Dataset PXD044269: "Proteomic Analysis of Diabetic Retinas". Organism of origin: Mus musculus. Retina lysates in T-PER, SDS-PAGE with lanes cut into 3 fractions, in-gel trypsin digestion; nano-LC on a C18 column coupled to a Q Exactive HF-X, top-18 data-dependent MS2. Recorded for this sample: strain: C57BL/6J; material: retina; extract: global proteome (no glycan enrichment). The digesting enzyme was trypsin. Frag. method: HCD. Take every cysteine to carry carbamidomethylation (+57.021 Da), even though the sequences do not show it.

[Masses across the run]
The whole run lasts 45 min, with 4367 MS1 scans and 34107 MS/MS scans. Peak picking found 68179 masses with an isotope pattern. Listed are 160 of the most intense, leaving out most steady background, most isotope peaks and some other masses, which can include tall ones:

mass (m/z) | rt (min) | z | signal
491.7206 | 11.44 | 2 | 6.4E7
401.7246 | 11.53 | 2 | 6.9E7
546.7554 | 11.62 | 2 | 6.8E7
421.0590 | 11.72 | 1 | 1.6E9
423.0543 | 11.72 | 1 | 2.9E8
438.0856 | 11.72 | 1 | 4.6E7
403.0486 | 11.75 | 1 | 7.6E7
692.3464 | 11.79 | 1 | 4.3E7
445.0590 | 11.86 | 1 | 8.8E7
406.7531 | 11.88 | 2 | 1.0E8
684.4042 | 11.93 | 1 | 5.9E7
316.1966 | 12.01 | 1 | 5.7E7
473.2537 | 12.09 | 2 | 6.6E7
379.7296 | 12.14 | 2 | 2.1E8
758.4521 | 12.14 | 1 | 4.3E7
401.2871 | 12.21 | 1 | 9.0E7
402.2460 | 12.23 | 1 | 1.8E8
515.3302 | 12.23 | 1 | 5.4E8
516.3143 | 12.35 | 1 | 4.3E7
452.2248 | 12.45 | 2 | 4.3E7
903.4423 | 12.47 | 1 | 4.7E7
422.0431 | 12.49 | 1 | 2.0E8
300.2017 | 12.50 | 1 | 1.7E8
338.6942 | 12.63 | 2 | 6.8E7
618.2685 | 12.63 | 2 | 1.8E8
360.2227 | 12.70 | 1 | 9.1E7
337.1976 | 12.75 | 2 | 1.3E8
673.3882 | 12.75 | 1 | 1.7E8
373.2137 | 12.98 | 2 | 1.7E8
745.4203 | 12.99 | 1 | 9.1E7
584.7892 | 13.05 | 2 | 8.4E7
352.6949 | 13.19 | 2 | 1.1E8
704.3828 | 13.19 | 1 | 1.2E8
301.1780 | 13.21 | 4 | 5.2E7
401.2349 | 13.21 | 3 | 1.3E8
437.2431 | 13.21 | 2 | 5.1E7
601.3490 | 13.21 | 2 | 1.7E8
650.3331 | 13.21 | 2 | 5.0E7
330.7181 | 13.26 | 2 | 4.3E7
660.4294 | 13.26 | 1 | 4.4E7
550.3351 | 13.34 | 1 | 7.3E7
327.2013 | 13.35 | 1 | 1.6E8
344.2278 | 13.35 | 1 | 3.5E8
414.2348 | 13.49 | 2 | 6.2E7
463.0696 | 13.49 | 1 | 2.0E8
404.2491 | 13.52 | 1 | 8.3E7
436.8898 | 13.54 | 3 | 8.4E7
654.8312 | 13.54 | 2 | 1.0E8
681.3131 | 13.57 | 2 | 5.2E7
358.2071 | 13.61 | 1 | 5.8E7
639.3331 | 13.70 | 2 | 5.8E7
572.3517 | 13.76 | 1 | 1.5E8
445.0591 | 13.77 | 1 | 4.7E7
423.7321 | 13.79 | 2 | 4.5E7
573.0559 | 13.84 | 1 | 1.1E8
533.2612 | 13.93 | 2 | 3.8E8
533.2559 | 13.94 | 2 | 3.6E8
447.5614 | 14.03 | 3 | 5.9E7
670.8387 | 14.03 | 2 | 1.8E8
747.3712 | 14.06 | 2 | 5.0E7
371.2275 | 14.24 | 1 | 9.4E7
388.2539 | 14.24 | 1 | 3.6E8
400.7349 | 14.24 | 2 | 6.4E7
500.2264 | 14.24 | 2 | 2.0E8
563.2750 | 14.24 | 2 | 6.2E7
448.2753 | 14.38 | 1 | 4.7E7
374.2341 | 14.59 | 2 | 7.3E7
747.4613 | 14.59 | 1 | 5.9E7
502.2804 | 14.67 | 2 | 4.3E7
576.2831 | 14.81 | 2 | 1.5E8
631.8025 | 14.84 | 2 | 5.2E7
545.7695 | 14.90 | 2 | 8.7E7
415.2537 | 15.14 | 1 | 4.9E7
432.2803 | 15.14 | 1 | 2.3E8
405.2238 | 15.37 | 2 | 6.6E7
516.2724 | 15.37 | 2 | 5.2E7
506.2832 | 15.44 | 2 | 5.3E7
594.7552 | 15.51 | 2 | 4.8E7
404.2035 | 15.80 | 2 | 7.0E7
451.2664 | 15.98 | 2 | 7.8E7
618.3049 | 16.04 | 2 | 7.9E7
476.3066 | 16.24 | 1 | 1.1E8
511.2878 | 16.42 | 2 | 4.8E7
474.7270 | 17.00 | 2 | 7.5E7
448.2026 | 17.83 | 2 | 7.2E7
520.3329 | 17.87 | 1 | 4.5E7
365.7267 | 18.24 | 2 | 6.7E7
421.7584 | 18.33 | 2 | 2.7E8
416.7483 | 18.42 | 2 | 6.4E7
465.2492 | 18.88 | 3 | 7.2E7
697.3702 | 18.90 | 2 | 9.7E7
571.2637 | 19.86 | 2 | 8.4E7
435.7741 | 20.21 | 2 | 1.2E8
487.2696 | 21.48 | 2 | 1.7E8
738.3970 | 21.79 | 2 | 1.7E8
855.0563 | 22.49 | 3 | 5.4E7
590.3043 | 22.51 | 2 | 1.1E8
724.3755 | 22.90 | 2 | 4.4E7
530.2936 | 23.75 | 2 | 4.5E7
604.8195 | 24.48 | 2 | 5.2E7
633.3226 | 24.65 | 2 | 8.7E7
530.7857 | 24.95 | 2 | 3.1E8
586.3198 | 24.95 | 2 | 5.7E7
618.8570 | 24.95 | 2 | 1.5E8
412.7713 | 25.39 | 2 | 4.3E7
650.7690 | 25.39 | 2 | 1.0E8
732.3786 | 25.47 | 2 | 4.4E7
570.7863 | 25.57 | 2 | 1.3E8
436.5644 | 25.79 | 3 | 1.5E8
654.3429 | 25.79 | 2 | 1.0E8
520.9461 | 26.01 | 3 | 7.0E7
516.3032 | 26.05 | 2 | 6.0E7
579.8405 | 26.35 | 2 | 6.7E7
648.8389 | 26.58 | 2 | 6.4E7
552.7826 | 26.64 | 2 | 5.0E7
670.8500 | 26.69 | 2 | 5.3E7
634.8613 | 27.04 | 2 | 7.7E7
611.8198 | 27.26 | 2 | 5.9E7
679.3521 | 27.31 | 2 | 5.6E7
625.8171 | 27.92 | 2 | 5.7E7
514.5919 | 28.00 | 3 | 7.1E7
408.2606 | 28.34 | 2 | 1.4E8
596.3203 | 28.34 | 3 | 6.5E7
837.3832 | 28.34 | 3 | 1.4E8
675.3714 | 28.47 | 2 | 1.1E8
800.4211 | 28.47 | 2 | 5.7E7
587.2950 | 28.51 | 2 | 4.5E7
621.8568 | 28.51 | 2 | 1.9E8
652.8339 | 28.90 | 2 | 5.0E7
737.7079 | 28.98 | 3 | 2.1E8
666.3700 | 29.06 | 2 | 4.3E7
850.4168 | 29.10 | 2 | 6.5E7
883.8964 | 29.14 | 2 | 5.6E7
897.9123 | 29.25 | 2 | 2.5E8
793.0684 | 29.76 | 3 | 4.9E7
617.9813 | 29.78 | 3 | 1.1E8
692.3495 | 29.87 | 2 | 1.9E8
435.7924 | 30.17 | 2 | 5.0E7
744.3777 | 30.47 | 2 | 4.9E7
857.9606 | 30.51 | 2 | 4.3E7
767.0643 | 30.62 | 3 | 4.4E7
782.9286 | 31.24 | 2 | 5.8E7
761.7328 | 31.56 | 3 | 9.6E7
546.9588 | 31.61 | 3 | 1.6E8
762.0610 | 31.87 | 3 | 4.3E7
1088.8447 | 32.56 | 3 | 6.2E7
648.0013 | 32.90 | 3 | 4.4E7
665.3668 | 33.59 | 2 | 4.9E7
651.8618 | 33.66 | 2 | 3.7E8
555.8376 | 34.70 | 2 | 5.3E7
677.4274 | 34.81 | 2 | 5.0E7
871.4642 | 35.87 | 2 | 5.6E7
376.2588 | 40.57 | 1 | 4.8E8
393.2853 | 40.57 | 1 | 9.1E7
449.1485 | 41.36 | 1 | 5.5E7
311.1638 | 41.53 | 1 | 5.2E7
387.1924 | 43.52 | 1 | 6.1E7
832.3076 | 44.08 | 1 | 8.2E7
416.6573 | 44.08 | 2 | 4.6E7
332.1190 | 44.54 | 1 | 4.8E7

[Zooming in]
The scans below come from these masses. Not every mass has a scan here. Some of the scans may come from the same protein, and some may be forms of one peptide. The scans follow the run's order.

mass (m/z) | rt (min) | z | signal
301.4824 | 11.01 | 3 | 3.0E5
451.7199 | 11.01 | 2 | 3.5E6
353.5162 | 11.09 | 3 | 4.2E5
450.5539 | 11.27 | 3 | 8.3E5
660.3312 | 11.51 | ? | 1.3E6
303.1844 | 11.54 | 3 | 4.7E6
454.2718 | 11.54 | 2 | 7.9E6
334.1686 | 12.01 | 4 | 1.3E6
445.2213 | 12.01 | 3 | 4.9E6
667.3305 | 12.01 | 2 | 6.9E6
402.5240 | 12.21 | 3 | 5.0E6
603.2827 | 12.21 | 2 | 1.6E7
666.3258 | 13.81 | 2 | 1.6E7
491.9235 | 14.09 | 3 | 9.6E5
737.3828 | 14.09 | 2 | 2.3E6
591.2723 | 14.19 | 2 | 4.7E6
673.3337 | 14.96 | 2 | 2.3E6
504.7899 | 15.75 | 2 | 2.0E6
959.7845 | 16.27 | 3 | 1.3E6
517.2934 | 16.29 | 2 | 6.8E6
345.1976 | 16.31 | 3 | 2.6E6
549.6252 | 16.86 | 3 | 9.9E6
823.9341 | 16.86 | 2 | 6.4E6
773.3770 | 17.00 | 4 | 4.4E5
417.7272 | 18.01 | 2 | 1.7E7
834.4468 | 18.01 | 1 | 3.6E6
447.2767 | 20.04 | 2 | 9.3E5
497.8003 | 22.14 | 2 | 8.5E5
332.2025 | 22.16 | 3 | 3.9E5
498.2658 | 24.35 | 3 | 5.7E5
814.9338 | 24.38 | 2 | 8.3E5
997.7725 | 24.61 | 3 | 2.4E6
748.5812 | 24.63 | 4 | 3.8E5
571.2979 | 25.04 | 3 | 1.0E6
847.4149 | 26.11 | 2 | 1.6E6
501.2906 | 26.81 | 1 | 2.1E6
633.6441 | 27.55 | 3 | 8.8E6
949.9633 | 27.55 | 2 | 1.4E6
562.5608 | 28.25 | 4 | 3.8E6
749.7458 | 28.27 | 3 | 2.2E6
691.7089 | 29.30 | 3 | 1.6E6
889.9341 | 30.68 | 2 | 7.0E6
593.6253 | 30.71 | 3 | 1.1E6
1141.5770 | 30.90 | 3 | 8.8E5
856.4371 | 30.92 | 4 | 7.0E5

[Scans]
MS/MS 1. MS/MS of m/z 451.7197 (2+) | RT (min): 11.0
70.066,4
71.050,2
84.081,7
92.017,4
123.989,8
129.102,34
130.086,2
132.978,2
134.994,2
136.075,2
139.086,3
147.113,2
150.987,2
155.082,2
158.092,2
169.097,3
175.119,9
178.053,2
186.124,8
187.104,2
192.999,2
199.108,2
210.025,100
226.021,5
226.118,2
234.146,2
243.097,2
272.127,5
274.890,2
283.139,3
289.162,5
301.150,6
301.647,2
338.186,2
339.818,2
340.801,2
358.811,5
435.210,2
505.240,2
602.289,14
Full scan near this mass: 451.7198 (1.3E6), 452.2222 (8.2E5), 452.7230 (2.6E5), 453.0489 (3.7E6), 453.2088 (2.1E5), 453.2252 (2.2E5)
Proposed sequence: GKDPSENR
Estimated probability: 0.99
Other candidates: n/a
Protein: Band 4.1-like protein 2 (Epb41l2, O70318)
Explained peaks: 70.066: immonium P | 84.081: immonium K-NH3 | 158.092: y1-NH3 | 169.097: b2-NH3 | 175.119: y1 | 186.124: b2 | 283.139: b3-H2O | 289.162: y2 | 301.150: b3 | 301.647: y5²⁺ | 505.240: y4 | 602.289: y5

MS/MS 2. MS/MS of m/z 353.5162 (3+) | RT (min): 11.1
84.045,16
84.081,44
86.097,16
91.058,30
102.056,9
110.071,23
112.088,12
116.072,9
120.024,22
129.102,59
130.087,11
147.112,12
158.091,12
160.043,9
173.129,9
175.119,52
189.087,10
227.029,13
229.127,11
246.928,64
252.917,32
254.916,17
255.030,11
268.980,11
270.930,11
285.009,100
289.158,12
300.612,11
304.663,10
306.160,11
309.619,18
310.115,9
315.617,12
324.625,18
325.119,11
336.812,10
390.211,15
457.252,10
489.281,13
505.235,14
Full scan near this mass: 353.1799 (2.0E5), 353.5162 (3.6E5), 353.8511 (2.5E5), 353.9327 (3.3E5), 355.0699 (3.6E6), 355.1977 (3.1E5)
Relative to scan 1, the neutral mass is about 156.10 Da heavier. Shared peaks include that scan's y1, y2 and y4. Shifted by that mass: scan 1's b3 to 457.252 (b4 here).
Proposed sequence: RGKDPSENR
Estimated probability: 0.90
Other candidates: n/a
Protein: Band 4.1-like protein 2 (Epb41l2, O70318)
Explained peaks: 84.045: immonium E-H2O | 84.081: immonium K-NH3 | 102.056: immonium E | 112.088: immonium R-NH3 | 158.091: y1-NH3 | 175.119: y1 | 229.127: b4²⁺ | 289.158: y2 | 457.252: b4 | 505.235: y4

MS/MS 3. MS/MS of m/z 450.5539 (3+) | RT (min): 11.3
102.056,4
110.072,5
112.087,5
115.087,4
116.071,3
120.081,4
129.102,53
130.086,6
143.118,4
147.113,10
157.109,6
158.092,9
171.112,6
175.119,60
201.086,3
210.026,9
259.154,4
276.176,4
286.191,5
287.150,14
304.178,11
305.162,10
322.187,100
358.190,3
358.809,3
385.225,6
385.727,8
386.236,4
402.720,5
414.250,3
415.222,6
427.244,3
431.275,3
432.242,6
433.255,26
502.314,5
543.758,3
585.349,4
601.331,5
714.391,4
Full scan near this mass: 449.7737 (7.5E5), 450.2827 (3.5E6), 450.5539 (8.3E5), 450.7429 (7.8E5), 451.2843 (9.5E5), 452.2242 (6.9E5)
Proposed sequence: AKGDAEEM(ox)AQRK
Estimated probability: 0.90
Other candidates: n/a
Protein: Band 4.1-like protein 2 (Epb41l2, O70318)
Explained peaks: 102.056: immonium E | 112.087: immonium R-NH3 | 120.081: b3-H2O²⁺ | 129.102: y1-H2O | 130.086: y1-NH3 | 147.113: y1 | 286.191: y2-NH3 | 414.250: y3-NH3 | 431.275: y3 | 502.314: y4 | 585.349: y5-CH4SO | 714.391: y6-CH4SO

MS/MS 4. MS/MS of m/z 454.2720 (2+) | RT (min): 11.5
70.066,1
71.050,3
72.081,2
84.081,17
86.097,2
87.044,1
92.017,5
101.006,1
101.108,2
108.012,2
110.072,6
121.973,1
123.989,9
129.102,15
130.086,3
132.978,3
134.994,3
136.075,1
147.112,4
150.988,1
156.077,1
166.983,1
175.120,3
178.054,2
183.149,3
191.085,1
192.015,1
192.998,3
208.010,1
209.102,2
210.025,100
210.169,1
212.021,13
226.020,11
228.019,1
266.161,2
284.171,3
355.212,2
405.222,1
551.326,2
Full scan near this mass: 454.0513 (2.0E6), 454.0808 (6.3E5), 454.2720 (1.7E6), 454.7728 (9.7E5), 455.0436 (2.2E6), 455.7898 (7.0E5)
Proposed sequence: KVEPVAHK
Estimated probability: 0.90
Other candidates: n/a
Protein: Band 4.1-like protein 2 (Epb41l2, O70318)
Explained peaks: 70.066: immonium P | 72.081: immonium V | 84.081: immonium K-NH3 | 101.108: a1 | 110.072: immonium H | 129.102: y1-H2O | 130.086: y1-NH3 | 147.112: y1 | 266.161: y2-H2O | 284.171: y2 | 355.212: y3 | 551.326: y5

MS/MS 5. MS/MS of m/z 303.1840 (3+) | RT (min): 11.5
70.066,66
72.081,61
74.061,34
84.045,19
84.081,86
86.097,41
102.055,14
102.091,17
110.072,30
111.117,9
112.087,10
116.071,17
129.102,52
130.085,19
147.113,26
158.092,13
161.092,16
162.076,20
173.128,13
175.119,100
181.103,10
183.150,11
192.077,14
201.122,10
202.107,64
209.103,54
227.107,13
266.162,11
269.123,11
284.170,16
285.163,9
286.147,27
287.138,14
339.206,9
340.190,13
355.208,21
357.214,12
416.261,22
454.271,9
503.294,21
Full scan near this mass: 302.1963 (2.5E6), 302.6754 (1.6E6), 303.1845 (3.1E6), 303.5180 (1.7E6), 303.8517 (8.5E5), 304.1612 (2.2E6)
The same neutral mass as scan 4, in a different charge state and at about the same time. The peaks in common include that scan's y1, y2 and y3.
Proposed sequence: KVEPVAHK
Estimated probability: 0.99
Other candidates: n/a
Protein: Band 4.1-like protein 2 (Epb41l2, O70318)
Explained peaks: 70.066: immonium P | 72.081: immonium V | 74.061: y1²⁺ | 84.045: immonium E-H2O | 84.081: immonium K-NH3 | 102.055: immonium E | 110.072: immonium H | 129.102: y1-H2O | 130.085: y1-NH3 | 147.113: y1 | 266.162: y2-H2O | 284.170: y2 | 339.206: b3-H2O | 340.190: b3-NH3 | 355.208: y3 | 357.214: b3 | 454.271: b4

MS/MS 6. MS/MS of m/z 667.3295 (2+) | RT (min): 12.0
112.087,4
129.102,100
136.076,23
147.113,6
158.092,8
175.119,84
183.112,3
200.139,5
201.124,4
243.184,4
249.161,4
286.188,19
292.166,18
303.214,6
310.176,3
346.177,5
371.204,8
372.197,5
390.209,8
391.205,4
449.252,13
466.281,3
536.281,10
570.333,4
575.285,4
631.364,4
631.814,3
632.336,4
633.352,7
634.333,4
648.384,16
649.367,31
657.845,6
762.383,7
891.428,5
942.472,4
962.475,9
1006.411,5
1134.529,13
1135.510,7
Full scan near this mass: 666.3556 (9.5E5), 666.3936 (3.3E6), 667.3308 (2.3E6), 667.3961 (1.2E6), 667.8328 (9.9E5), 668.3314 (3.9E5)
Proposed sequence: AKGDAEEMAQRK
Estimated probability: 0.99
Other candidates: n/a
Protein: Band 4.1-like protein 2 (Epb41l2, O70318)
Explained peaks: 112.087: immonium R-NH3 | 129.102: y1-H2O | 147.113: y1 | 183.112: b2-NH3 | 200.139: b2 | 286.188: y2-NH3 | 303.214: y2 | 631.814: y11²⁺ | 633.352: y5 | 762.383: y6 | 891.428: y7 | 962.475: y8 | 1134.529: y10

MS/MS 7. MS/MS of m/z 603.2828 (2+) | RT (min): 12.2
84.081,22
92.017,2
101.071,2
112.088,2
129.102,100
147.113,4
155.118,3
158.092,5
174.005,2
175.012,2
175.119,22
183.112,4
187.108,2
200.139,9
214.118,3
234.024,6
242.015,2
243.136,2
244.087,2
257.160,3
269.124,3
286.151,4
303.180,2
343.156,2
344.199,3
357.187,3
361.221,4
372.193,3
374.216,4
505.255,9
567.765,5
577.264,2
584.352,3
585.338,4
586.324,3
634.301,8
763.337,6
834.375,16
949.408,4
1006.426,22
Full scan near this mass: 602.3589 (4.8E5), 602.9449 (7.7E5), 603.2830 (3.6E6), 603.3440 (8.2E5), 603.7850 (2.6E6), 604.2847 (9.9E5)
Relative to scan 6, this peptide measures about 128.09 Da lighter. Shared peaks include scan 6's b2. Shifted by that mass: scan 6's y2 to 175.119 (y1 here), y5 to 505.255 (y4 here), y6 to 634.301 (y5 here), y7 to 763.337 (y6 here), y8 to 834.375 (y7 here).
Proposed sequence: AKGDAEEMAQR
Estimated probability: 0.99
Other candidates: n/a
Protein: Band 4.1-like protein 2 (Epb41l2, O70318)
Explained peaks: 84.081: immonium K-NH3 | 101.071: immonium Q | 112.088: immonium R-NH3 | 158.092: y1-NH3 | 175.119: y1 | 183.112: b2-NH3 | 200.139: b2 | 257.160: b3 | 286.151: y2-NH3 | 303.180: y2 | 357.187: y3-NH3 | 372.193: b4 | 374.216: y3 | 505.255: y4 | 567.765: y10²⁺ | 634.301: y5 | 763.337: y6 | 834.375: y7 | 949.408: y8 | 1006.426: y9

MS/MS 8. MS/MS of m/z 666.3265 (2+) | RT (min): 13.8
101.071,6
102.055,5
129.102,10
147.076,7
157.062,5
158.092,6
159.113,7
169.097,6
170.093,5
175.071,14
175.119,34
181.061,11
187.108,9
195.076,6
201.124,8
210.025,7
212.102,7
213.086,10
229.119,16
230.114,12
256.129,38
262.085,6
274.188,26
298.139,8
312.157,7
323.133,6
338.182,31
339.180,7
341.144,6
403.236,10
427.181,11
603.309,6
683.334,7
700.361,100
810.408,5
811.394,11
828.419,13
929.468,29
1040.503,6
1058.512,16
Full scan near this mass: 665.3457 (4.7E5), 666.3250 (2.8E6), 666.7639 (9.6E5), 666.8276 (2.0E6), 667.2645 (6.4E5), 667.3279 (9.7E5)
Proposed sequence: SSVETQPAEEVR
Estimated probability: 0.99
Other candidates: n/a
Protein: Band 4.1-like protein 2 (Epb41l2, O70318)
Explained peaks: 101.071: immonium Q | 102.055: immonium E | 147.076: a2 | 157.062: b2-H2O | 158.092: y1-NH3 | 159.113: SV-CO internal | 169.097: PA internal | 175.071: b2 | 175.119: y1 | 187.108: SV internal | 201.124: VE-CO internal | 212.102: TQ-H2O internal | 229.119: VE internal | 230.114: TQ internal | 256.129: b3-H2O | 274.188: y2 | 298.139: PAE internal | 427.181: PAEE internal | 603.309: y5 | 683.334: y6-NH3 | 700.361: y6 | 810.408: y7-H2O | 811.394: y7-NH3 | 828.419: y7 | 929.468: y8 | 1040.503: y9-H2O | 1058.512: y9

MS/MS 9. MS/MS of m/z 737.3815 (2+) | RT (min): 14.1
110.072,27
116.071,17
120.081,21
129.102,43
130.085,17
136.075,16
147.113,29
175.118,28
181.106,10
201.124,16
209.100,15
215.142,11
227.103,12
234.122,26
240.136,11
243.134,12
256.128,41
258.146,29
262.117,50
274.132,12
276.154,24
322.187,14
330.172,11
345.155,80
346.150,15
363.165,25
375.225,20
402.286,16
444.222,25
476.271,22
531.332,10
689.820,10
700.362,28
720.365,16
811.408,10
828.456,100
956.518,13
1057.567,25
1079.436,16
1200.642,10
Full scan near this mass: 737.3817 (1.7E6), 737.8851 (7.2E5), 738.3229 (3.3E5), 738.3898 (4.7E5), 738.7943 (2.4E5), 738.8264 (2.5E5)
Proposed sequence: SSVE(me)TQPAEEVRK
Estimated probability: 0.90
Other candidates: n/a
Protein: Band 4.1-like protein 2 (Epb41l2, O70318)
Explained peaks: 129.102: y1-H2O | 130.085: y1-NH3 | 147.113: y1 | 256.128: b3-H2O | 402.286: y3 | 531.332: y4 | 828.456: y7 | 956.518: y8 | 1057.567: y9 | 1200.642: y10

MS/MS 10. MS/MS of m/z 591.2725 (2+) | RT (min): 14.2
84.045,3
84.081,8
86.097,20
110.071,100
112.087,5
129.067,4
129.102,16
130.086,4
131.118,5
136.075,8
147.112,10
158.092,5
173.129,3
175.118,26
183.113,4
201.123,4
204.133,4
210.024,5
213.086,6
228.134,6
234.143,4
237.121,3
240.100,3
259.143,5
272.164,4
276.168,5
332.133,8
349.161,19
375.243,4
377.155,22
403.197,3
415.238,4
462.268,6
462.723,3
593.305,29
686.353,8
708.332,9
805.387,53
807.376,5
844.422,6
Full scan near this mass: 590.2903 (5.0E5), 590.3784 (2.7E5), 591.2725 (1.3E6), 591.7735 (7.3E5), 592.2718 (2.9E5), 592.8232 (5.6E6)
Proposed sequence: (pyro)-EQHPDMSVTR
Estimated probability: 0.65
Other candidates: n/a
Protein: Band 4.1-like protein 2 (Epb41l2, O70318), if the peptide is right
Explained peaks: 84.045: a1 | 110.071: immonium H | 112.087: immonium R-NH3 | 158.092: y1-NH3 | 173.129: VT-CO internal | 175.118: y1 | 183.113: VT-H2O internal | 201.123: VT internal | 213.086: PD internal | 240.100: b2 | 259.143: y2-NH3 | 276.168: y2 | 349.161: a3 | 377.155: b3 | 403.197: y7²⁺ | 462.268: y4 | 462.723: y8-H2O²⁺ | 593.305: y5 | 708.332: y6 | 805.387: y7

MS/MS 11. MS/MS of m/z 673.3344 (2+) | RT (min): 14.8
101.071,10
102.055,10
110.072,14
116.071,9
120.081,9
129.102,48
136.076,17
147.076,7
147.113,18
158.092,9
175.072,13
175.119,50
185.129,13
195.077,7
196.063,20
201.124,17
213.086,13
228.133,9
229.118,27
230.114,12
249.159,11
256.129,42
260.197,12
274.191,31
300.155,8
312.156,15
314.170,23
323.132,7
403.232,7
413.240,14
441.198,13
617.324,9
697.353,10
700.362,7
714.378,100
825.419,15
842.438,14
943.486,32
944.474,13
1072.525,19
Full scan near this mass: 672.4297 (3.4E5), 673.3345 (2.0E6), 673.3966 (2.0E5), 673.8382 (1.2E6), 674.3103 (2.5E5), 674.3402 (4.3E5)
Against scan 8, the neutral mass is about 14.02 Da heavier. The peaks in common include scan 8's b2, y1 and y2. Moved by the same mass: scan 8's y5 to 617.324, y6 to 714.378, y7 to 842.438, y8 to 943.486, y9 to 1072.525.
Proposed sequence: SSVETQPAE(me)EVR
Estimated probability: 0.85
Other candidates: SSVETQPAEE(me)VR [0.05]
Positional isomers that this scan does not fully resolve.
Protein: Band 4.1-like protein 2 (Epb41l2, O70318)
Explained peaks (top candidate): 101.071: immonium Q | 102.055: immonium E | 147.076: a2 | 158.092: y1-NH3 | 175.072: b2 | 175.119: y1 | 201.124: VE-CO internal | 229.118: VE internal | 230.114: TQ internal | 256.129: b3-H2O | 274.191: y2 | 312.156: PAE(me) internal | 403.232: y3 | 441.198: PAE(me)E internal | 617.324: y5 | 697.353: y6-NH3 | 714.378: y6 | 825.419: y7-NH3 | 842.438: y7 | 943.486: y8 | 1072.525: y9

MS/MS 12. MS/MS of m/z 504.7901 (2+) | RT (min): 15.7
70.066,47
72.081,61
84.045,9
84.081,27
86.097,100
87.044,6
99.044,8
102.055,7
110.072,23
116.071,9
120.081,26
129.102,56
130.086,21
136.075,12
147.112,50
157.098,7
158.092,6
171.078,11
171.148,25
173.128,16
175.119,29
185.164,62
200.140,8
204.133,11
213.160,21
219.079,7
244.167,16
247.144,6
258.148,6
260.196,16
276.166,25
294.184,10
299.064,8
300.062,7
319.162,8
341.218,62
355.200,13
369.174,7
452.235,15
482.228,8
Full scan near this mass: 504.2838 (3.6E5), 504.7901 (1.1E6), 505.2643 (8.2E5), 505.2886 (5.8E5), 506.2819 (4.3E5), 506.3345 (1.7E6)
Proposed sequence: LVSPE(me)QPPK
Estimated probability: 0.85
Other candidates: n/a
Protein: Band 4.1-like protein 2 (Epb41l2, O70318)
Explained peaks: 70.066: immonium P | 72.081: immonium V | 84.045: immonium Q-NH3 | 84.081: immonium K-NH3 | 86.097: immonium L/I | 129.102: y1-H2O | 130.086: y1-NH3 | 147.112: y1 | 185.164: a2 | 213.160: b2 | 244.167: y2 | 341.218: y3 | 355.200: y6²⁺ | 369.174: PE(me)Q internal

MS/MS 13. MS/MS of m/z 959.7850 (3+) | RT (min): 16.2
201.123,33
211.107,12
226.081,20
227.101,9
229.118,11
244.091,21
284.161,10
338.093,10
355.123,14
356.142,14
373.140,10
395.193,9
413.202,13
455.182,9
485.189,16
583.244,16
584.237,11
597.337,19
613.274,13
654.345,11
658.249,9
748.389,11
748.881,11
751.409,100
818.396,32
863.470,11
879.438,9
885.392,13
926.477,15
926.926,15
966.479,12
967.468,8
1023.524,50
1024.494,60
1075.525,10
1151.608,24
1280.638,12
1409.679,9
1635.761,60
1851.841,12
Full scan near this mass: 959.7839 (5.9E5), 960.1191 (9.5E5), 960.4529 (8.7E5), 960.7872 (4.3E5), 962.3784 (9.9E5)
Proposed sequence: EVENEQTPVSEPEEEKGSQPGPPVER
Estimated probability: 0.90
Other candidates: n/a
Protein: Band 4.1-like protein 2 (Epb41l2, O70318)
Explained peaks: 201.123: a2 | 211.107: b2-H2O | 226.081: EN-H2O internal | 227.101: EP internal | 229.118: b2 | 244.091: EN internal | 356.142: EPE internal | 413.202: PVSE internal | 455.182: b4-NH3 | 583.244: b5-H2O | 597.337: y5 | 613.274: PEEEK internal | 654.345: y6 | 751.409: y7 | 818.396: y15²⁺ | 966.479: y9 | 967.468: y18-NH3²⁺ | 1023.524: y10 | 1024.494: y19²⁺ | 1151.608: y11 | 1280.638: y12 | 1409.679: y13 | 1635.761: y15 | 1851.841: y17

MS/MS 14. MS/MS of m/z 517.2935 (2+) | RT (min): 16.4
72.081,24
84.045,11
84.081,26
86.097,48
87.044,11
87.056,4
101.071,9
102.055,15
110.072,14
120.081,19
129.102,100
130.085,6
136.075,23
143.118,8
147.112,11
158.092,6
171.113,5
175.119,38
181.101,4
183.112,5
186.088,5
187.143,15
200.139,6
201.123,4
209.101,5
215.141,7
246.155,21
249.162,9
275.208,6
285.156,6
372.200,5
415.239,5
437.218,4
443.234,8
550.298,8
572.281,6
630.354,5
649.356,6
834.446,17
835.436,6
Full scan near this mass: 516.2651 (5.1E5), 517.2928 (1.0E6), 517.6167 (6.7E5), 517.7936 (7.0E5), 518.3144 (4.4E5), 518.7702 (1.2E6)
Proposed sequence: AKGQVLFDR
Estimated probability: 0.99
Other candidates: n/a
Protein: Band 4.1-like protein 2 (Epb41l2, O70318)
Explained peaks: 72.081: immonium V | 84.045: immonium Q-NH3 | 84.081: immonium K-NH3 | 86.097: immonium L/I | 101.071: immonium Q | 120.081: immonium F | 158.092: y1-NH3 | 175.119: y1 | 183.112: b2-NH3 | 200.139: b2 | 285.156: GQV internal | 437.218: y3 | 550.298: y4 | 834.446: y7

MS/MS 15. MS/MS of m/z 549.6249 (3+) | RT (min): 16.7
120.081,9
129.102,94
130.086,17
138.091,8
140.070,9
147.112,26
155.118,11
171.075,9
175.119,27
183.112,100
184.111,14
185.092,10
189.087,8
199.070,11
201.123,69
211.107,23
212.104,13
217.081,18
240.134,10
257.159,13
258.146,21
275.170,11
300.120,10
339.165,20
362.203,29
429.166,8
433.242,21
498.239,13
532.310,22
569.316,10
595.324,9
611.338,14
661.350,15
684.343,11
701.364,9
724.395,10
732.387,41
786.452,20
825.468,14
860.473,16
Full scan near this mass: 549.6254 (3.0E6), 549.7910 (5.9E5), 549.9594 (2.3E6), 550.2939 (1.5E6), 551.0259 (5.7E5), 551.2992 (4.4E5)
Proposed sequence: EVQTSELKAEVASQK
Estimated probability: 0.99
Other candidates: n/a
Protein: Band 4.1-like protein 2 (Epb41l2, O70318)
Explained peaks: 129.102: y1-H2O | 130.086: y1-NH3 | 138.091: y2²⁺ | 147.112: y1 | 171.075: TS-H2O internal | 189.087: TS internal | 199.070: SE-H2O internal | 201.123: a2 | 211.107: b2-H2O | 217.081: SE internal | 257.159: y2-H2O | 258.146: y2-NH3 | 275.170: y2 | 339.165: b3-H2O | 362.203: y3 | 433.242: y4 | 532.310: y5 | 595.324: y11²⁺ | 661.350: y6 | 701.364: y13-NH3²⁺ | 732.387: y7 | 860.473: y8

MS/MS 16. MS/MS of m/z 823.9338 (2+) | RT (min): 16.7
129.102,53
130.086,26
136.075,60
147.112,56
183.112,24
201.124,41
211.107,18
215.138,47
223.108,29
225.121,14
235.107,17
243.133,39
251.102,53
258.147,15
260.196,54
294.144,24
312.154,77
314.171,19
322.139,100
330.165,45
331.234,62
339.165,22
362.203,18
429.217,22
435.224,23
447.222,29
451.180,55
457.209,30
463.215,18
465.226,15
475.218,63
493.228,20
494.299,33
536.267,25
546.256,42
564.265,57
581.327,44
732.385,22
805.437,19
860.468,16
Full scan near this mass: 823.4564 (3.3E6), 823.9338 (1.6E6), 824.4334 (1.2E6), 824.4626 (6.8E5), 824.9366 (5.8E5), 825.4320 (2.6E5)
Same neutral mass as scan 15, in a different charge state and at about the same time. Shared peaks include scan 15's y1, y3, y7 and y8.
Proposed sequence: EVQTSELKAEVASQK
Estimated probability: 0.90
Other candidates: n/a
Protein: Band 4.1-like protein 2 (Epb41l2, O70318)
Explained peaks: 129.102: y1-H2O | 130.086: y1-NH3 | 147.112: y1 | 201.124: a2 | 211.107: b2-H2O | 258.147: y2-NH3 | 339.165: b3-H2O | 362.203: y3 | 732.385: y7 | 860.468: y8

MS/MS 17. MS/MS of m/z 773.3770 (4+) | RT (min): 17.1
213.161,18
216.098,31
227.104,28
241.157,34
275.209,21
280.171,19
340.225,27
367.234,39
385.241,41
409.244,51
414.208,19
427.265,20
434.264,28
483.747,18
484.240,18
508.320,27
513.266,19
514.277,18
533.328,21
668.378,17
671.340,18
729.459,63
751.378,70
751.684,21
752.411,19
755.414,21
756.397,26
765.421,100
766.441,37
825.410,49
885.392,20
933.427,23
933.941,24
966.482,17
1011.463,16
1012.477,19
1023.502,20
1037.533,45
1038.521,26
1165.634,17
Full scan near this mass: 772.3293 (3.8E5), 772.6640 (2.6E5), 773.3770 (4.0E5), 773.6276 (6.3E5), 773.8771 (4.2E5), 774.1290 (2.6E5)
Proposed sequence: AKEVENEQTPVSEPEEEKGSQPGPPVE(me)R
Estimated probability: 0.35
Other candidates: n/a
Protein: Band 4.1-like protein 2 (Epb41l2, O70318), if the peptide is right
Explained peaks: 668.378: y6 | 671.340: b6 | 765.421: y7 | 825.410: y15²⁺ | 1011.463: b9-H2O | 1012.477: b9-NH3 | 1037.533: y10 | 1165.634: y11

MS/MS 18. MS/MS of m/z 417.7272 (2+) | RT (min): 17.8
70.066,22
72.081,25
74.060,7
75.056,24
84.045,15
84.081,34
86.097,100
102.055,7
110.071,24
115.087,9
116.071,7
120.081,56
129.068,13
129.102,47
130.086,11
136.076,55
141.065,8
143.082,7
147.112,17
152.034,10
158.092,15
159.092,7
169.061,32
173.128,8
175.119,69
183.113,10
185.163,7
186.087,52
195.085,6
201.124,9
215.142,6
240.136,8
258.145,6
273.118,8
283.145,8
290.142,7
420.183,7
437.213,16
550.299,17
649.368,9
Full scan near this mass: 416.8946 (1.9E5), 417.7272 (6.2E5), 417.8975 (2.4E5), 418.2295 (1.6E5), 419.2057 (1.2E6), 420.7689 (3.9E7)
Relative to scan 14, this peptide measures about 199.13 Da lighter. Recurring here: scan 14's y1, y3 and y4.
Proposed sequence: GQVLFDR
Estimated probability: 0.99
Other candidates: n/a
Protein: Band 4.1-like protein 2 (Epb41l2, O70318)
Explained peaks: 72.081: immonium V | 84.045: immonium Q-NH3 | 86.097: immonium L/I | 120.081: immonium F | 158.092: a2 | 169.061: b2-NH3 | 175.119: y1 | 186.087: b2 | 273.118: y2-NH3 | 290.142: y2 | 420.183: y3-NH3 | 437.213: y3 | 550.299: y4 | 649.368: y5

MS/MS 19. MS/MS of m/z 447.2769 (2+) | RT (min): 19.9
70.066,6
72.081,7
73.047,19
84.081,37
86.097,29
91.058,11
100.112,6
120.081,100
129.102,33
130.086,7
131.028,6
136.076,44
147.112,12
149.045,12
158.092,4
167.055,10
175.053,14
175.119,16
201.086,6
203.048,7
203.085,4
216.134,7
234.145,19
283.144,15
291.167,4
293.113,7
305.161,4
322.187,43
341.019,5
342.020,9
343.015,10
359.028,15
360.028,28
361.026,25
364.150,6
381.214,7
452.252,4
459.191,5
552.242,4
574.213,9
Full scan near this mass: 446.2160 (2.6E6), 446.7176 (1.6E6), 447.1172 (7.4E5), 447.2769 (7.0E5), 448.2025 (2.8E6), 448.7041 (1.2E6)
Proposed sequence: KFLTLGSK
Estimated probability: 0.90
Other candidates: n/a
Protein: Band 4.1-like protein 2 (Epb41l2, O70318) (or a close relative)
Explained peaks: 84.081: immonium K-NH3 | 86.097: immonium L/I | 120.081: immonium F | 129.102: y1-H2O | 130.086: y1-NH3 | 147.112: y1 | 216.134: y2-H2O | 234.145: y2 | 291.167: y3

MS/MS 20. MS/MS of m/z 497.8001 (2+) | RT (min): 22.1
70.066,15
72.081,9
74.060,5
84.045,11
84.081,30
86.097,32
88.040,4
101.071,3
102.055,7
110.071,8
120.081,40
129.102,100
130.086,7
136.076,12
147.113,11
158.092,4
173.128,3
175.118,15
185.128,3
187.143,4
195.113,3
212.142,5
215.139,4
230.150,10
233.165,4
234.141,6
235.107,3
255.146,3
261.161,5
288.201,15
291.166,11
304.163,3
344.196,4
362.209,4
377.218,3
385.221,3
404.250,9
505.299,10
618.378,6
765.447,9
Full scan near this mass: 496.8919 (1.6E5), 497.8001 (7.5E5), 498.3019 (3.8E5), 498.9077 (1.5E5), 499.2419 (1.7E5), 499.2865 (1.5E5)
Relative to scan 19, the neutral mass is about 101.05 Da heavier. The peaks in common include that scan's y1, y2 and y3.
Proposed sequence: TKFLTLGSK
Estimated probability: 0.99
Other candidates: n/a
Protein: Band 4.1-like protein 2 (Epb41l2, O70318)
Explained peaks: 74.060: a1 | 84.081: immonium K-NH3 | 86.097: immonium L/I | 120.081: immonium F | 129.102: y1-H2O | 130.086: y1-NH3 | 147.113: y1 | 212.142: b2-H2O | 230.150: b2 | 234.141: y2 | 291.166: y3 | 344.196: FLT-H2O internal | 362.209: FLT internal | 377.218: b3 | 404.250: y4 | 505.299: y5 | 618.378: y6 | 765.447: y7

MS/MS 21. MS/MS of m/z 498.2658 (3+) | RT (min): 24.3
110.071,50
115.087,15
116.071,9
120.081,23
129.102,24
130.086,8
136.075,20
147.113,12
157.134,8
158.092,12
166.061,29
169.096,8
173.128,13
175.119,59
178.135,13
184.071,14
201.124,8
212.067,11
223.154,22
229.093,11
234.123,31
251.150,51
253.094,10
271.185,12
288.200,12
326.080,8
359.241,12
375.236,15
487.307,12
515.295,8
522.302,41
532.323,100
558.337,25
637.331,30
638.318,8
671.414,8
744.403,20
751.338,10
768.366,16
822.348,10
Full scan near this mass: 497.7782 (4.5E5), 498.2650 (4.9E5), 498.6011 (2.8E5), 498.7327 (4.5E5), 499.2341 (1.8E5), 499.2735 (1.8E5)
Proposed sequence: AALDHDQALAQAIR
Estimated probability: 0.99
Other candidates: n/a
Protein: Band 4.1-like protein 2 (Epb41l2, O70318)
Explained peaks: 110.071: immonium H | 115.087: a2 | 158.092: y1-NH3 | 175.119: y1 | 288.200: y2 | 359.241: y3 | 487.307: y4 | 558.337: y5 | 671.414: y6 | 751.338: b7

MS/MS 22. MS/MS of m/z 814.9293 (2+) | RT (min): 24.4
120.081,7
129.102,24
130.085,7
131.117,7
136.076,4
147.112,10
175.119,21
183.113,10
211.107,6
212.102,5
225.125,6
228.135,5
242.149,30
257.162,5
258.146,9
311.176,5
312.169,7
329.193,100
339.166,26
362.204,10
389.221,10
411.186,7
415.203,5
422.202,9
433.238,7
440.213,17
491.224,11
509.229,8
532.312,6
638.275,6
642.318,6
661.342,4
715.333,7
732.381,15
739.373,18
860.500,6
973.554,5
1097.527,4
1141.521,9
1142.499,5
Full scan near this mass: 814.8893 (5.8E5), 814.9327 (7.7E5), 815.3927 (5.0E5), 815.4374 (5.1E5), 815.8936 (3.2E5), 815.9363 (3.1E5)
Compared with scan 15, the neutral mass is about 18.01 Da lighter. Recurring here: scan 15's y1, y3, y4, y5, y6 and y7.
Proposed sequence: (pyro)-EVQTSELKAEVASQK
Estimated probability: 0.75
Other candidates: n/a
Protein: Band 4.1-like protein 2 (Epb41l2, O70318), if the peptide is right
Explained peaks: 129.102: y1-H2O | 130.085: y1-NH3 | 147.112: y1 | 183.113: a2 | 211.107: b2 | 257.162: y2-H2O | 258.146: y2-NH3 | 311.176: a3 | 339.166: b3 | 362.204: y3 | 422.202: b4-H2O | 433.238: y4 | 440.213: b4 | 509.229: b5-H2O | 532.312: y5 | 638.275: b6-H2O | 661.342: y6 | 732.381: y7 | 860.500: y8 | 973.554: y9 | 1097.527: b10

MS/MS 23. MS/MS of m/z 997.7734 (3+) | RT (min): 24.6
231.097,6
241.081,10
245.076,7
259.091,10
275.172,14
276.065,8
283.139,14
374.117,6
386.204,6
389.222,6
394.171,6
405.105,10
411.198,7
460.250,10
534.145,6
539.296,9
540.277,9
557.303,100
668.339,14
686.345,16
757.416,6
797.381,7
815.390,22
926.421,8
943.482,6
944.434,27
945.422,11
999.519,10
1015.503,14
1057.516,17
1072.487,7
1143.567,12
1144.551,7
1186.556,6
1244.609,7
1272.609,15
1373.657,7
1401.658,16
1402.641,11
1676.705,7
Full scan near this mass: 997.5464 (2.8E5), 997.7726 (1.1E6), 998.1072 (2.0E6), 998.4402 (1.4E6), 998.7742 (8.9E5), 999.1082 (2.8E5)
Proposed sequence: VTEGTIREEQEECDEELEEEPGQGAK
Estimated probability: 0.99
Other candidates: n/a
Protein: Band 4.1-like protein 2 (Epb41l2, O70318)
Explained peaks: 231.097: TE internal | 241.081: EE-H2O internal | 245.076: DE internal | 259.091: EE internal | 275.172: y3 | 276.065: CD internal | 283.139: PGQ internal | 374.117: DEE internal | 386.204: y4-NH3 | 405.105: ECD internal | 411.198: PGQGA internal | 460.250: y5 | 540.277: y6-NH3 | 557.303: y6 | 668.339: y7-H2O | 686.345: y7 | 757.416: b7 | 797.381: y8-H2O | 815.390: y8 | 926.421: y9-H2O | 944.434: y9 | 1015.503: b9 | 1057.516: y10 | 1143.567: b10 | 1186.556: y11 | 1244.609: a11 | 1272.609: b11 | 1373.657: a12 | 1401.658: b12 | 1676.705: b14

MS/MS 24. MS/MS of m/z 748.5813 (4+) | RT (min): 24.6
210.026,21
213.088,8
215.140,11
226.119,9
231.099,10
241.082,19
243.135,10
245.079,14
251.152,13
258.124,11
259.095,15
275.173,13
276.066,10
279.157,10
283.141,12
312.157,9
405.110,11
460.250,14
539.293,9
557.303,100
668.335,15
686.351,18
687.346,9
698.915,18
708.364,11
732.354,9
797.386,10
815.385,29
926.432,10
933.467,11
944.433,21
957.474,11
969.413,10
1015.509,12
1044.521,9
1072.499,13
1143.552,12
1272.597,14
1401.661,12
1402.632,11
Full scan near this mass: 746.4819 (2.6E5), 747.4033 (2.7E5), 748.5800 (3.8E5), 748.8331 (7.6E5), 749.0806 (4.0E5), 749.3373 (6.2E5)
Same neutral mass as scan 23, in a different charge state and at about the same time. Shared peaks include scan 23's b11, b12, y3, y5, y6, y7, y8 and y9.
Proposed sequence: VTEGTIREEQEECDEELEEEPGQGAK
Estimated probability: 0.90
Other candidates: n/a
Protein: Band 4.1-like protein 2 (Epb41l2, O70318)
Explained peaks: 213.088: TE-H2O internal | 215.140: TI internal | 231.099: TE internal | 241.082: EE-H2O internal | 243.135: EL internal | 245.079: DE internal | 259.095: EE internal | 275.173: y3 | 276.066: CD internal | 279.157: y6²⁺ | 283.141: PGQ internal | 312.157: b3-H2O | 405.110: ECD internal | 460.250: y5 | 557.303: y6 | 668.335: y7-H2O | 686.351: y7 | 797.386: y8-H2O | 815.385: y8 | 926.432: y9-H2O | 944.433: y9 | 1015.509: b9 | 1143.552: b10 | 1272.597: b11 | 1401.661: b12

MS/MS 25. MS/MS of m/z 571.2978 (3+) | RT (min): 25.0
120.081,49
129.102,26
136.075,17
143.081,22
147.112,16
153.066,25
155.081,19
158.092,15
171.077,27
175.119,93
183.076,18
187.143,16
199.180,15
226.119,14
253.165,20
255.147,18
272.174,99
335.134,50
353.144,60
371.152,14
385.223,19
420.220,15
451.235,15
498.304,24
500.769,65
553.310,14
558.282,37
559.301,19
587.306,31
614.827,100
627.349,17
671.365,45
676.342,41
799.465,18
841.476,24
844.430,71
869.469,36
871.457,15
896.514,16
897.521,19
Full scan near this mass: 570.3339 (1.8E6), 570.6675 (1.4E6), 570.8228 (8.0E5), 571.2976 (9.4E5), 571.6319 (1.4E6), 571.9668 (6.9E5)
Proposed sequence: (pyro)-EASTLIDRPAPQFER
Estimated probability: 0.70
Other candidates: n/a
Protein: Band 4.1-like protein 2 (Epb41l2, O70318), if the peptide is right
Explained peaks: 120.081: immonium F | 155.081: a2 | 158.092: y1-NH3 | 175.119: y1 | 183.076: b2 | 226.119: y3²⁺ | 353.144: b4-H2O | 371.152: b4 | 451.235: y3 | 498.304: LIDR internal | 500.769: y8²⁺ | 558.282: y9²⁺ | 614.827: y10²⁺ | 671.365: y11²⁺ | 676.342: y5 | 844.430: y7

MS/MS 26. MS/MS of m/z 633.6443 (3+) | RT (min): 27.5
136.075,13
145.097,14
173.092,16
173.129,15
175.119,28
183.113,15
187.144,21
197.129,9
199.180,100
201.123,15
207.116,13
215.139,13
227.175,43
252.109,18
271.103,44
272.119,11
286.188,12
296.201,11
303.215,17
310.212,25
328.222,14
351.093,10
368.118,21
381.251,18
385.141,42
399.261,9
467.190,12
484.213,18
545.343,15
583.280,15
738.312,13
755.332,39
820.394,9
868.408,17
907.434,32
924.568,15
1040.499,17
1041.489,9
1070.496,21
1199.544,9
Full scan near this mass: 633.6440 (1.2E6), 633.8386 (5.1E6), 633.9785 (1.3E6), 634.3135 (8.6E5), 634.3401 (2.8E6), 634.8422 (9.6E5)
Proposed sequence: VTLLDGTEYSCDLEKR
Estimated probability: 0.99
Other candidates: n/a
Protein: Band 4.1-like protein 2 (Epb41l2, O70318)
Explained peaks: 136.075: immonium Y | 173.129: a2 | 175.119: y1 | 183.113: b2-H2O | 201.123: b2 | 286.188: y2-NH3 | 296.201: b3-H2O | 303.215: y2 | 310.212: TLL-H2O internal | 328.222: TLL internal | 545.343: y4 | 820.394: y6 | 907.434: y7 | 1070.496: y8 | 1199.544: y9

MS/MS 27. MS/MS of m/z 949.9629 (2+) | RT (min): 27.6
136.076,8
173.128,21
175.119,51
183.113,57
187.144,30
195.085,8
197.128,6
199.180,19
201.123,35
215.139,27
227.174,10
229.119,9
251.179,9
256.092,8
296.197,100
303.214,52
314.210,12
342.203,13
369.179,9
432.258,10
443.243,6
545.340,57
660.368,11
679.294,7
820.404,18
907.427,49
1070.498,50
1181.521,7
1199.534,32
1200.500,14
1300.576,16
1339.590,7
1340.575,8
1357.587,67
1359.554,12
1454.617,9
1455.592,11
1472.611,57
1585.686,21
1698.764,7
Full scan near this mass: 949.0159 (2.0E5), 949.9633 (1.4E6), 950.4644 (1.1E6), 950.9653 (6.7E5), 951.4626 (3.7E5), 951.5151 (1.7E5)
The same neutral mass as scan 26, in a different charge state and at about the same time. The peaks in common include scan 26's b2, y1, y2, y4, y6, y7, y8 and y9.
Proposed sequence: VTLLDGTEYSCDLEKR
Estimated probability: 0.99
Other candidates: n/a
Protein: Band 4.1-like protein 2 (Epb41l2, O70318)
Explained peaks: 136.076: immonium Y | 173.128: a2 | 175.119: y1 | 183.113: b2-H2O | 187.144: TL-CO internal | 197.128: TL-H2O internal | 199.180: LL-CO internal | 201.123: b2 | 215.139: TL internal | 227.174: LL internal | 229.119: LD internal | 296.197: b3-H2O | 303.214: y2 | 314.210: b3 | 342.203: LLD internal | 432.258: y3 | 545.340: y4 | 660.368: y5 | 679.294: y11²⁺ | 820.404: y6 | 907.427: y7 | 1070.498: y8 | 1181.521: y9-H2O | 1199.534: y9 | 1300.576: y10 | 1339.590: y11-H2O | 1340.575: y11-NH3 | 1357.587: y11 | 1454.617: y12-H2O | 1455.592: y12-NH3 | 1472.611: y12 | 1585.686: y13

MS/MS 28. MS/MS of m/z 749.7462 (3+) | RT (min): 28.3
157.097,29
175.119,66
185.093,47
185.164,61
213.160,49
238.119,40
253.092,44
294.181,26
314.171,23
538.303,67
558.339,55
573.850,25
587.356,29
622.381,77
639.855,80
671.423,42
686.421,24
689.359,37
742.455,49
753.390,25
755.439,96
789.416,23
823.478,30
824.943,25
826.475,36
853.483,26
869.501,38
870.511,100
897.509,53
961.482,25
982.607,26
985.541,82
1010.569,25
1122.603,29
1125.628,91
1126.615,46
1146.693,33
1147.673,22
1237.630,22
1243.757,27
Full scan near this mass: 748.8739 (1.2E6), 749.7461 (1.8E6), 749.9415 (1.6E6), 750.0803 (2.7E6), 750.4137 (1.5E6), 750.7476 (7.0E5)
Compared with scan 21, the neutral mass is about 754.44 Da heavier. The peaks in common include scan 21's y1, y5 and y6.
Proposed sequence: RIVITGDAALDHDQALAQAIR
Estimated probability: 0.99
Other candidates: n/a
Protein: Band 4.1-like protein 2 (Epb41l2, O70318)
Explained peaks: 175.119: y1 | 185.164: IV-CO internal | 213.160: IV internal | 253.092: DH internal | 558.339: y5 | 671.423: y6 | 689.359: b13²⁺ | 742.455: y7 | 753.390: b14²⁺ | 755.439: b7 | 826.475: b8 | 853.483: y8-NH3 | 870.511: y8 | 897.509: b9 | 985.541: y9 | 1122.603: y10 | 1125.628: b11 | 1237.630: y11

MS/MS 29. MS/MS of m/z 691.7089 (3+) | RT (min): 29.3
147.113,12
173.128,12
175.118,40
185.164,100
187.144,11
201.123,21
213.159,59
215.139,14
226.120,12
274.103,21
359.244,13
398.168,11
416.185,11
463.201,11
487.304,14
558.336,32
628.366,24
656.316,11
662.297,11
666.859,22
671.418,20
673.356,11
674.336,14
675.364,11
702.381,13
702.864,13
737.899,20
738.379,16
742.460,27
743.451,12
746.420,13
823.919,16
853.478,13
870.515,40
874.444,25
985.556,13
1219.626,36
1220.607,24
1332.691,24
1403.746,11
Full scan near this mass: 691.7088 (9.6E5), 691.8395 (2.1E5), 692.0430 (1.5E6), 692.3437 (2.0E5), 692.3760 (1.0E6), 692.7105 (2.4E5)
Against scan 28, this peptide measures about 174.11 Da lighter. Shared peaks include that scan's y1, y5, y6, y7, y8 and y9.
Proposed sequence: IVITGDAALD(-h2o)HDQALAQAIR
Estimated probability: 0.85
Other candidates: n/a
Protein: Band 4.1-like protein 2 (Epb41l2, O70318)
Explained peaks: 175.118: y1 | 185.164: a2 | 187.144: IT-CO internal | 213.159: b2 | 215.139: IT internal | 274.103: TGD internal | 359.244: y3 | 487.304: y4 | 558.336: y5 | 666.859: y12²⁺ | 671.418: y6 | 702.381: y13²⁺ | 737.899: y14²⁺ | 742.460: y7 | 823.919: y16²⁺ | 853.478: y8-NH3 | 870.515: y8 | 874.444: y17²⁺ | 985.556: y9 | 1219.626: y11 | 1332.691: y12 | 1403.746: y13

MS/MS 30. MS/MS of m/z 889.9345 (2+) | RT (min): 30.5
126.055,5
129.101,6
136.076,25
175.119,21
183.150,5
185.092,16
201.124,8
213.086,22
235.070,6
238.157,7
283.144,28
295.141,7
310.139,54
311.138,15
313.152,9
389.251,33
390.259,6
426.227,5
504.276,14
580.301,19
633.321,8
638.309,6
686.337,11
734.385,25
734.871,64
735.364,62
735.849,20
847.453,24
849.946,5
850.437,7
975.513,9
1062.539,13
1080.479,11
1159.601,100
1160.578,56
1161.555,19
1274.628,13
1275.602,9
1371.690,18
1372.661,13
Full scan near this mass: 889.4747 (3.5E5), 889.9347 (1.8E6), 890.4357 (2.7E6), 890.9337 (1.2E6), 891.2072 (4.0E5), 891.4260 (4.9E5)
Proposed sequence: FYPPDPSQLTEDITR
Estimated probability: 0.99
Other candidates: n/a
Protein: Band 4.1-like protein 2 (Epb41l2, O70318)
Explained peaks: 136.076: immonium Y | 175.119: y1 | 185.092: PS internal | 213.086: PD internal | 283.144: a2 | 295.141: PSQ-H2O internal | 310.139: PPD internal | 311.138: b2 | 313.152: PSQ internal | 389.251: y3 | 504.276: y4 | 580.301: y10²⁺ | 633.321: y5 | 686.337: y12²⁺ | 734.871: y13²⁺ | 847.453: y7 | 975.513: y8 | 1062.539: y9 | 1159.601: y10 | 1274.628: y11 | 1275.602: b11 | 1371.690: y12

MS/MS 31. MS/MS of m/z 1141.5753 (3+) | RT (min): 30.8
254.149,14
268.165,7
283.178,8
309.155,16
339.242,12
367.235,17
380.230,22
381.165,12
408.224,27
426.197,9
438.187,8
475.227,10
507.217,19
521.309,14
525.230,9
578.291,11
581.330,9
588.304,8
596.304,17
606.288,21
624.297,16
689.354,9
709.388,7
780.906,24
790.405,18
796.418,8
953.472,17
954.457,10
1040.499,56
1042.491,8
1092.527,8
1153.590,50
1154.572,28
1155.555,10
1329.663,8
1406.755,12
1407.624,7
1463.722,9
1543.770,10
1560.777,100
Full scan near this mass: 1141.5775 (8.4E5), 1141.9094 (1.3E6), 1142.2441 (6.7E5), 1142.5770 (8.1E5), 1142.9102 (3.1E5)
Proposed sequence: SLDGAPIGVVDQSPPGEGSVPGPGVISYTTIQDGR
Estimated probability: 0.90
Other candidates: n/a
Protein: Band 4.1-like protein 2 (Epb41l2, O70318)
Explained peaks: 254.149: VPG internal | 268.165: PIG internal | 309.155: PGPG internal | 367.235: PIGV internal | 408.224: PGPGV internal | 426.197: b5-H2O | 475.227: y4 | 521.309: PGPGVI internal | 525.230: PPGEGS internal | 581.330: PIGVVD internal | 588.304: y5 | 689.354: y6 | 780.906: y15²⁺ | 790.405: y7 | 953.472: y8 | 1040.499: y9 | 1153.590: y10 | 1406.755: y13 | 1463.722: y14 | 1543.770: y15-NH3 | 1560.777: y15

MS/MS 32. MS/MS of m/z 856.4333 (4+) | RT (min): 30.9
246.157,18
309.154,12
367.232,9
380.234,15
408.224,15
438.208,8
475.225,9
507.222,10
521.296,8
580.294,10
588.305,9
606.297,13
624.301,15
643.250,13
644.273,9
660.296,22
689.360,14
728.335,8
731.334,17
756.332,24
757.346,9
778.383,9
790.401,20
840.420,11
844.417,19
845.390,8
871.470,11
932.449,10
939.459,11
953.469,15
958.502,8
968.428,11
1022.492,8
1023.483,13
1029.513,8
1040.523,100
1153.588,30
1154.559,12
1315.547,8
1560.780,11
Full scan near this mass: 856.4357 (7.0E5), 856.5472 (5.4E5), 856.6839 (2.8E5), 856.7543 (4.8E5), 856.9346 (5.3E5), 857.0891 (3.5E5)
The same neutral mass as scan 31, at another charge and at about the same time. The peaks in common include that scan's y4, y5, y6, y7, y8, y10 and y15.
Proposed sequence: SLDGAPIGVVDQSPPGEGSVPGPGVISYTTIQDGR
Estimated probability: 0.60
Other candidates: n/a
Protein: Band 4.1-like protein 2 (Epb41l2, O70318), if the peptide is right
Explained peaks: 309.154: PGPG internal | 367.232: PIGV internal | 408.224: PGPGV internal | 475.225: y4 | 588.305: y5 | 689.360: y6 | 790.401: y7 | 953.469: y8 | 1022.492: y9-H2O | 1023.483: y9-NH3 | 1153.588: y10 | 1560.780: y15

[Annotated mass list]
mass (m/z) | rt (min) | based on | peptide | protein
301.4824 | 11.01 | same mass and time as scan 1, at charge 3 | GKDPSENR | Epb41l2
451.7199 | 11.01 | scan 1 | GKDPSENR | Epb41l2
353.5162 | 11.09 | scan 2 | RGKDPSENR | Epb41l2
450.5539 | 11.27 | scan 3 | AKGDAEEM(ox)AQRK | Epb41l2
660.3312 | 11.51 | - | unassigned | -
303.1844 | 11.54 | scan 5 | KVEPVAHK | Epb41l2
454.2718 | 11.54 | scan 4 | KVEPVAHK | Epb41l2
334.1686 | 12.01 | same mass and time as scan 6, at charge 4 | AKGDAEEMAQRK | Epb41l2
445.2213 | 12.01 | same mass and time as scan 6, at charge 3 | AKGDAEEMAQRK | Epb41l2
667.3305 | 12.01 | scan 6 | AKGDAEEMAQRK | Epb41l2
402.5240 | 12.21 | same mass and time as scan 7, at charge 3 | AKGDAEEMAQR | Epb41l2
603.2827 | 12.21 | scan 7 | AKGDAEEMAQR | Epb41l2
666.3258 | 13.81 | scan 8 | SSVETQPAEEVR | Epb41l2
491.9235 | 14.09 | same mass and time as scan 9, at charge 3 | SSVE(me)TQPAEEVRK | Epb41l2
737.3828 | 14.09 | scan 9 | SSVE(me)TQPAEEVRK | Epb41l2
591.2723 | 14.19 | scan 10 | (pyro)-EQHPDMSVTR (uncertain) | Epb41l2, if the peptide is right
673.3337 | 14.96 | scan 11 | SSVETQPAE(me)EVR (site uncertain) | Epb41l2
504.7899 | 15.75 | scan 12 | LVSPE(me)QPPK | Epb41l2
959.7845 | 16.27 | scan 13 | EVENEQTPVSEPEEEKGSQPGPPVER | Epb41l2
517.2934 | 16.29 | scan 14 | AKGQVLFDR | Epb41l2
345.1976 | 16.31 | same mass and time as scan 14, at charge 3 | AKGQVLFDR | Epb41l2
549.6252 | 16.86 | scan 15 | EVQTSELKAEVASQK | Epb41l2
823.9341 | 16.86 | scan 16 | EVQTSELKAEVASQK | Epb41l2
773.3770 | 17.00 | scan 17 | AKEVENEQTPVSEPEEEKGSQPGPPVE(me)R (only a guess) | Epb41l2, if the peptide is right
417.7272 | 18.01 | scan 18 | GQVLFDR | Epb41l2
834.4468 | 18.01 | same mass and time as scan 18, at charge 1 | GQVLFDR | Epb41l2
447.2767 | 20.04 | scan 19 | KFLTLGSK | Epb41l2 (or a close relative)
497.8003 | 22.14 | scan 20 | TKFLTLGSK | Epb41l2
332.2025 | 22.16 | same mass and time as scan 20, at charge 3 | TKFLTLGSK | Epb41l2
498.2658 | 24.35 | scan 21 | AALDHDQALAQAIR | Epb41l2
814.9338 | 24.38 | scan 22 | (pyro)-EVQTSELKAEVASQK (uncertain) | Epb41l2, if the peptide is right
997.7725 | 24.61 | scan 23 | VTEGTIREEQEECDEELEEEPGQGAK | Epb41l2
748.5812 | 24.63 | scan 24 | VTEGTIREEQEECDEELEEEPGQGAK | Epb41l2
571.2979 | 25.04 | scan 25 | (pyro)-EASTLIDRPAPQFER (uncertain) | Epb41l2, if the peptide is right
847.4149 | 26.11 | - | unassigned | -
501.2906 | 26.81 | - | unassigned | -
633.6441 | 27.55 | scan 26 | VTLLDGTEYSCDLEKR | Epb41l2
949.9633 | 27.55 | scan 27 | VTLLDGTEYSCDLEKR | Epb41l2
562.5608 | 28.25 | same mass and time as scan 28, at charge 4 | RIVITGDAALDHDQALAQAIR | Epb41l2
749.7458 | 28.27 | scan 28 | RIVITGDAALDHDQALAQAIR | Epb41l2
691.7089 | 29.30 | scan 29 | IVITGDAALD(-h2o)HDQALAQAIR | Epb41l2
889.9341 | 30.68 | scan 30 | FYPPDPSQLTEDITR | Epb41l2
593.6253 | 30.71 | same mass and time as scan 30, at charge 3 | FYPPDPSQLTEDITR | Epb41l2
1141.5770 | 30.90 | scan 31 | SLDGAPIGVVDQSPPGEGSVPGPGVISYTTIQDGR | Epb41l2
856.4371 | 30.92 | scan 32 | SLDGAPIGVVDQSPPGEGSVPGPGVISYTTIQDGR (uncertain) | Epb41l2, if the peptide is right

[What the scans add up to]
- Scans 1, 2, 3, 4, 5, 6, 7, 8, 9, 11, 12, 13, 14, 15, 16, 18, 19, 20, 21, 23, 24, 26, 27, 28, 29, 30 and 31: 21 peptides of Band 4.1-like protein 2 (Epb41l2, O70318). These scans cover residues 29-54, 63-71, 124-135, 152-164, 189-203, 215-239, 289-303, 490-507, 543-577, 708-715, 744-769 and 940-960 of its 988 residues. 1 of the peptides could also come from a close relative. Scans 10, 17, 22, 25 and 32 may belong here too.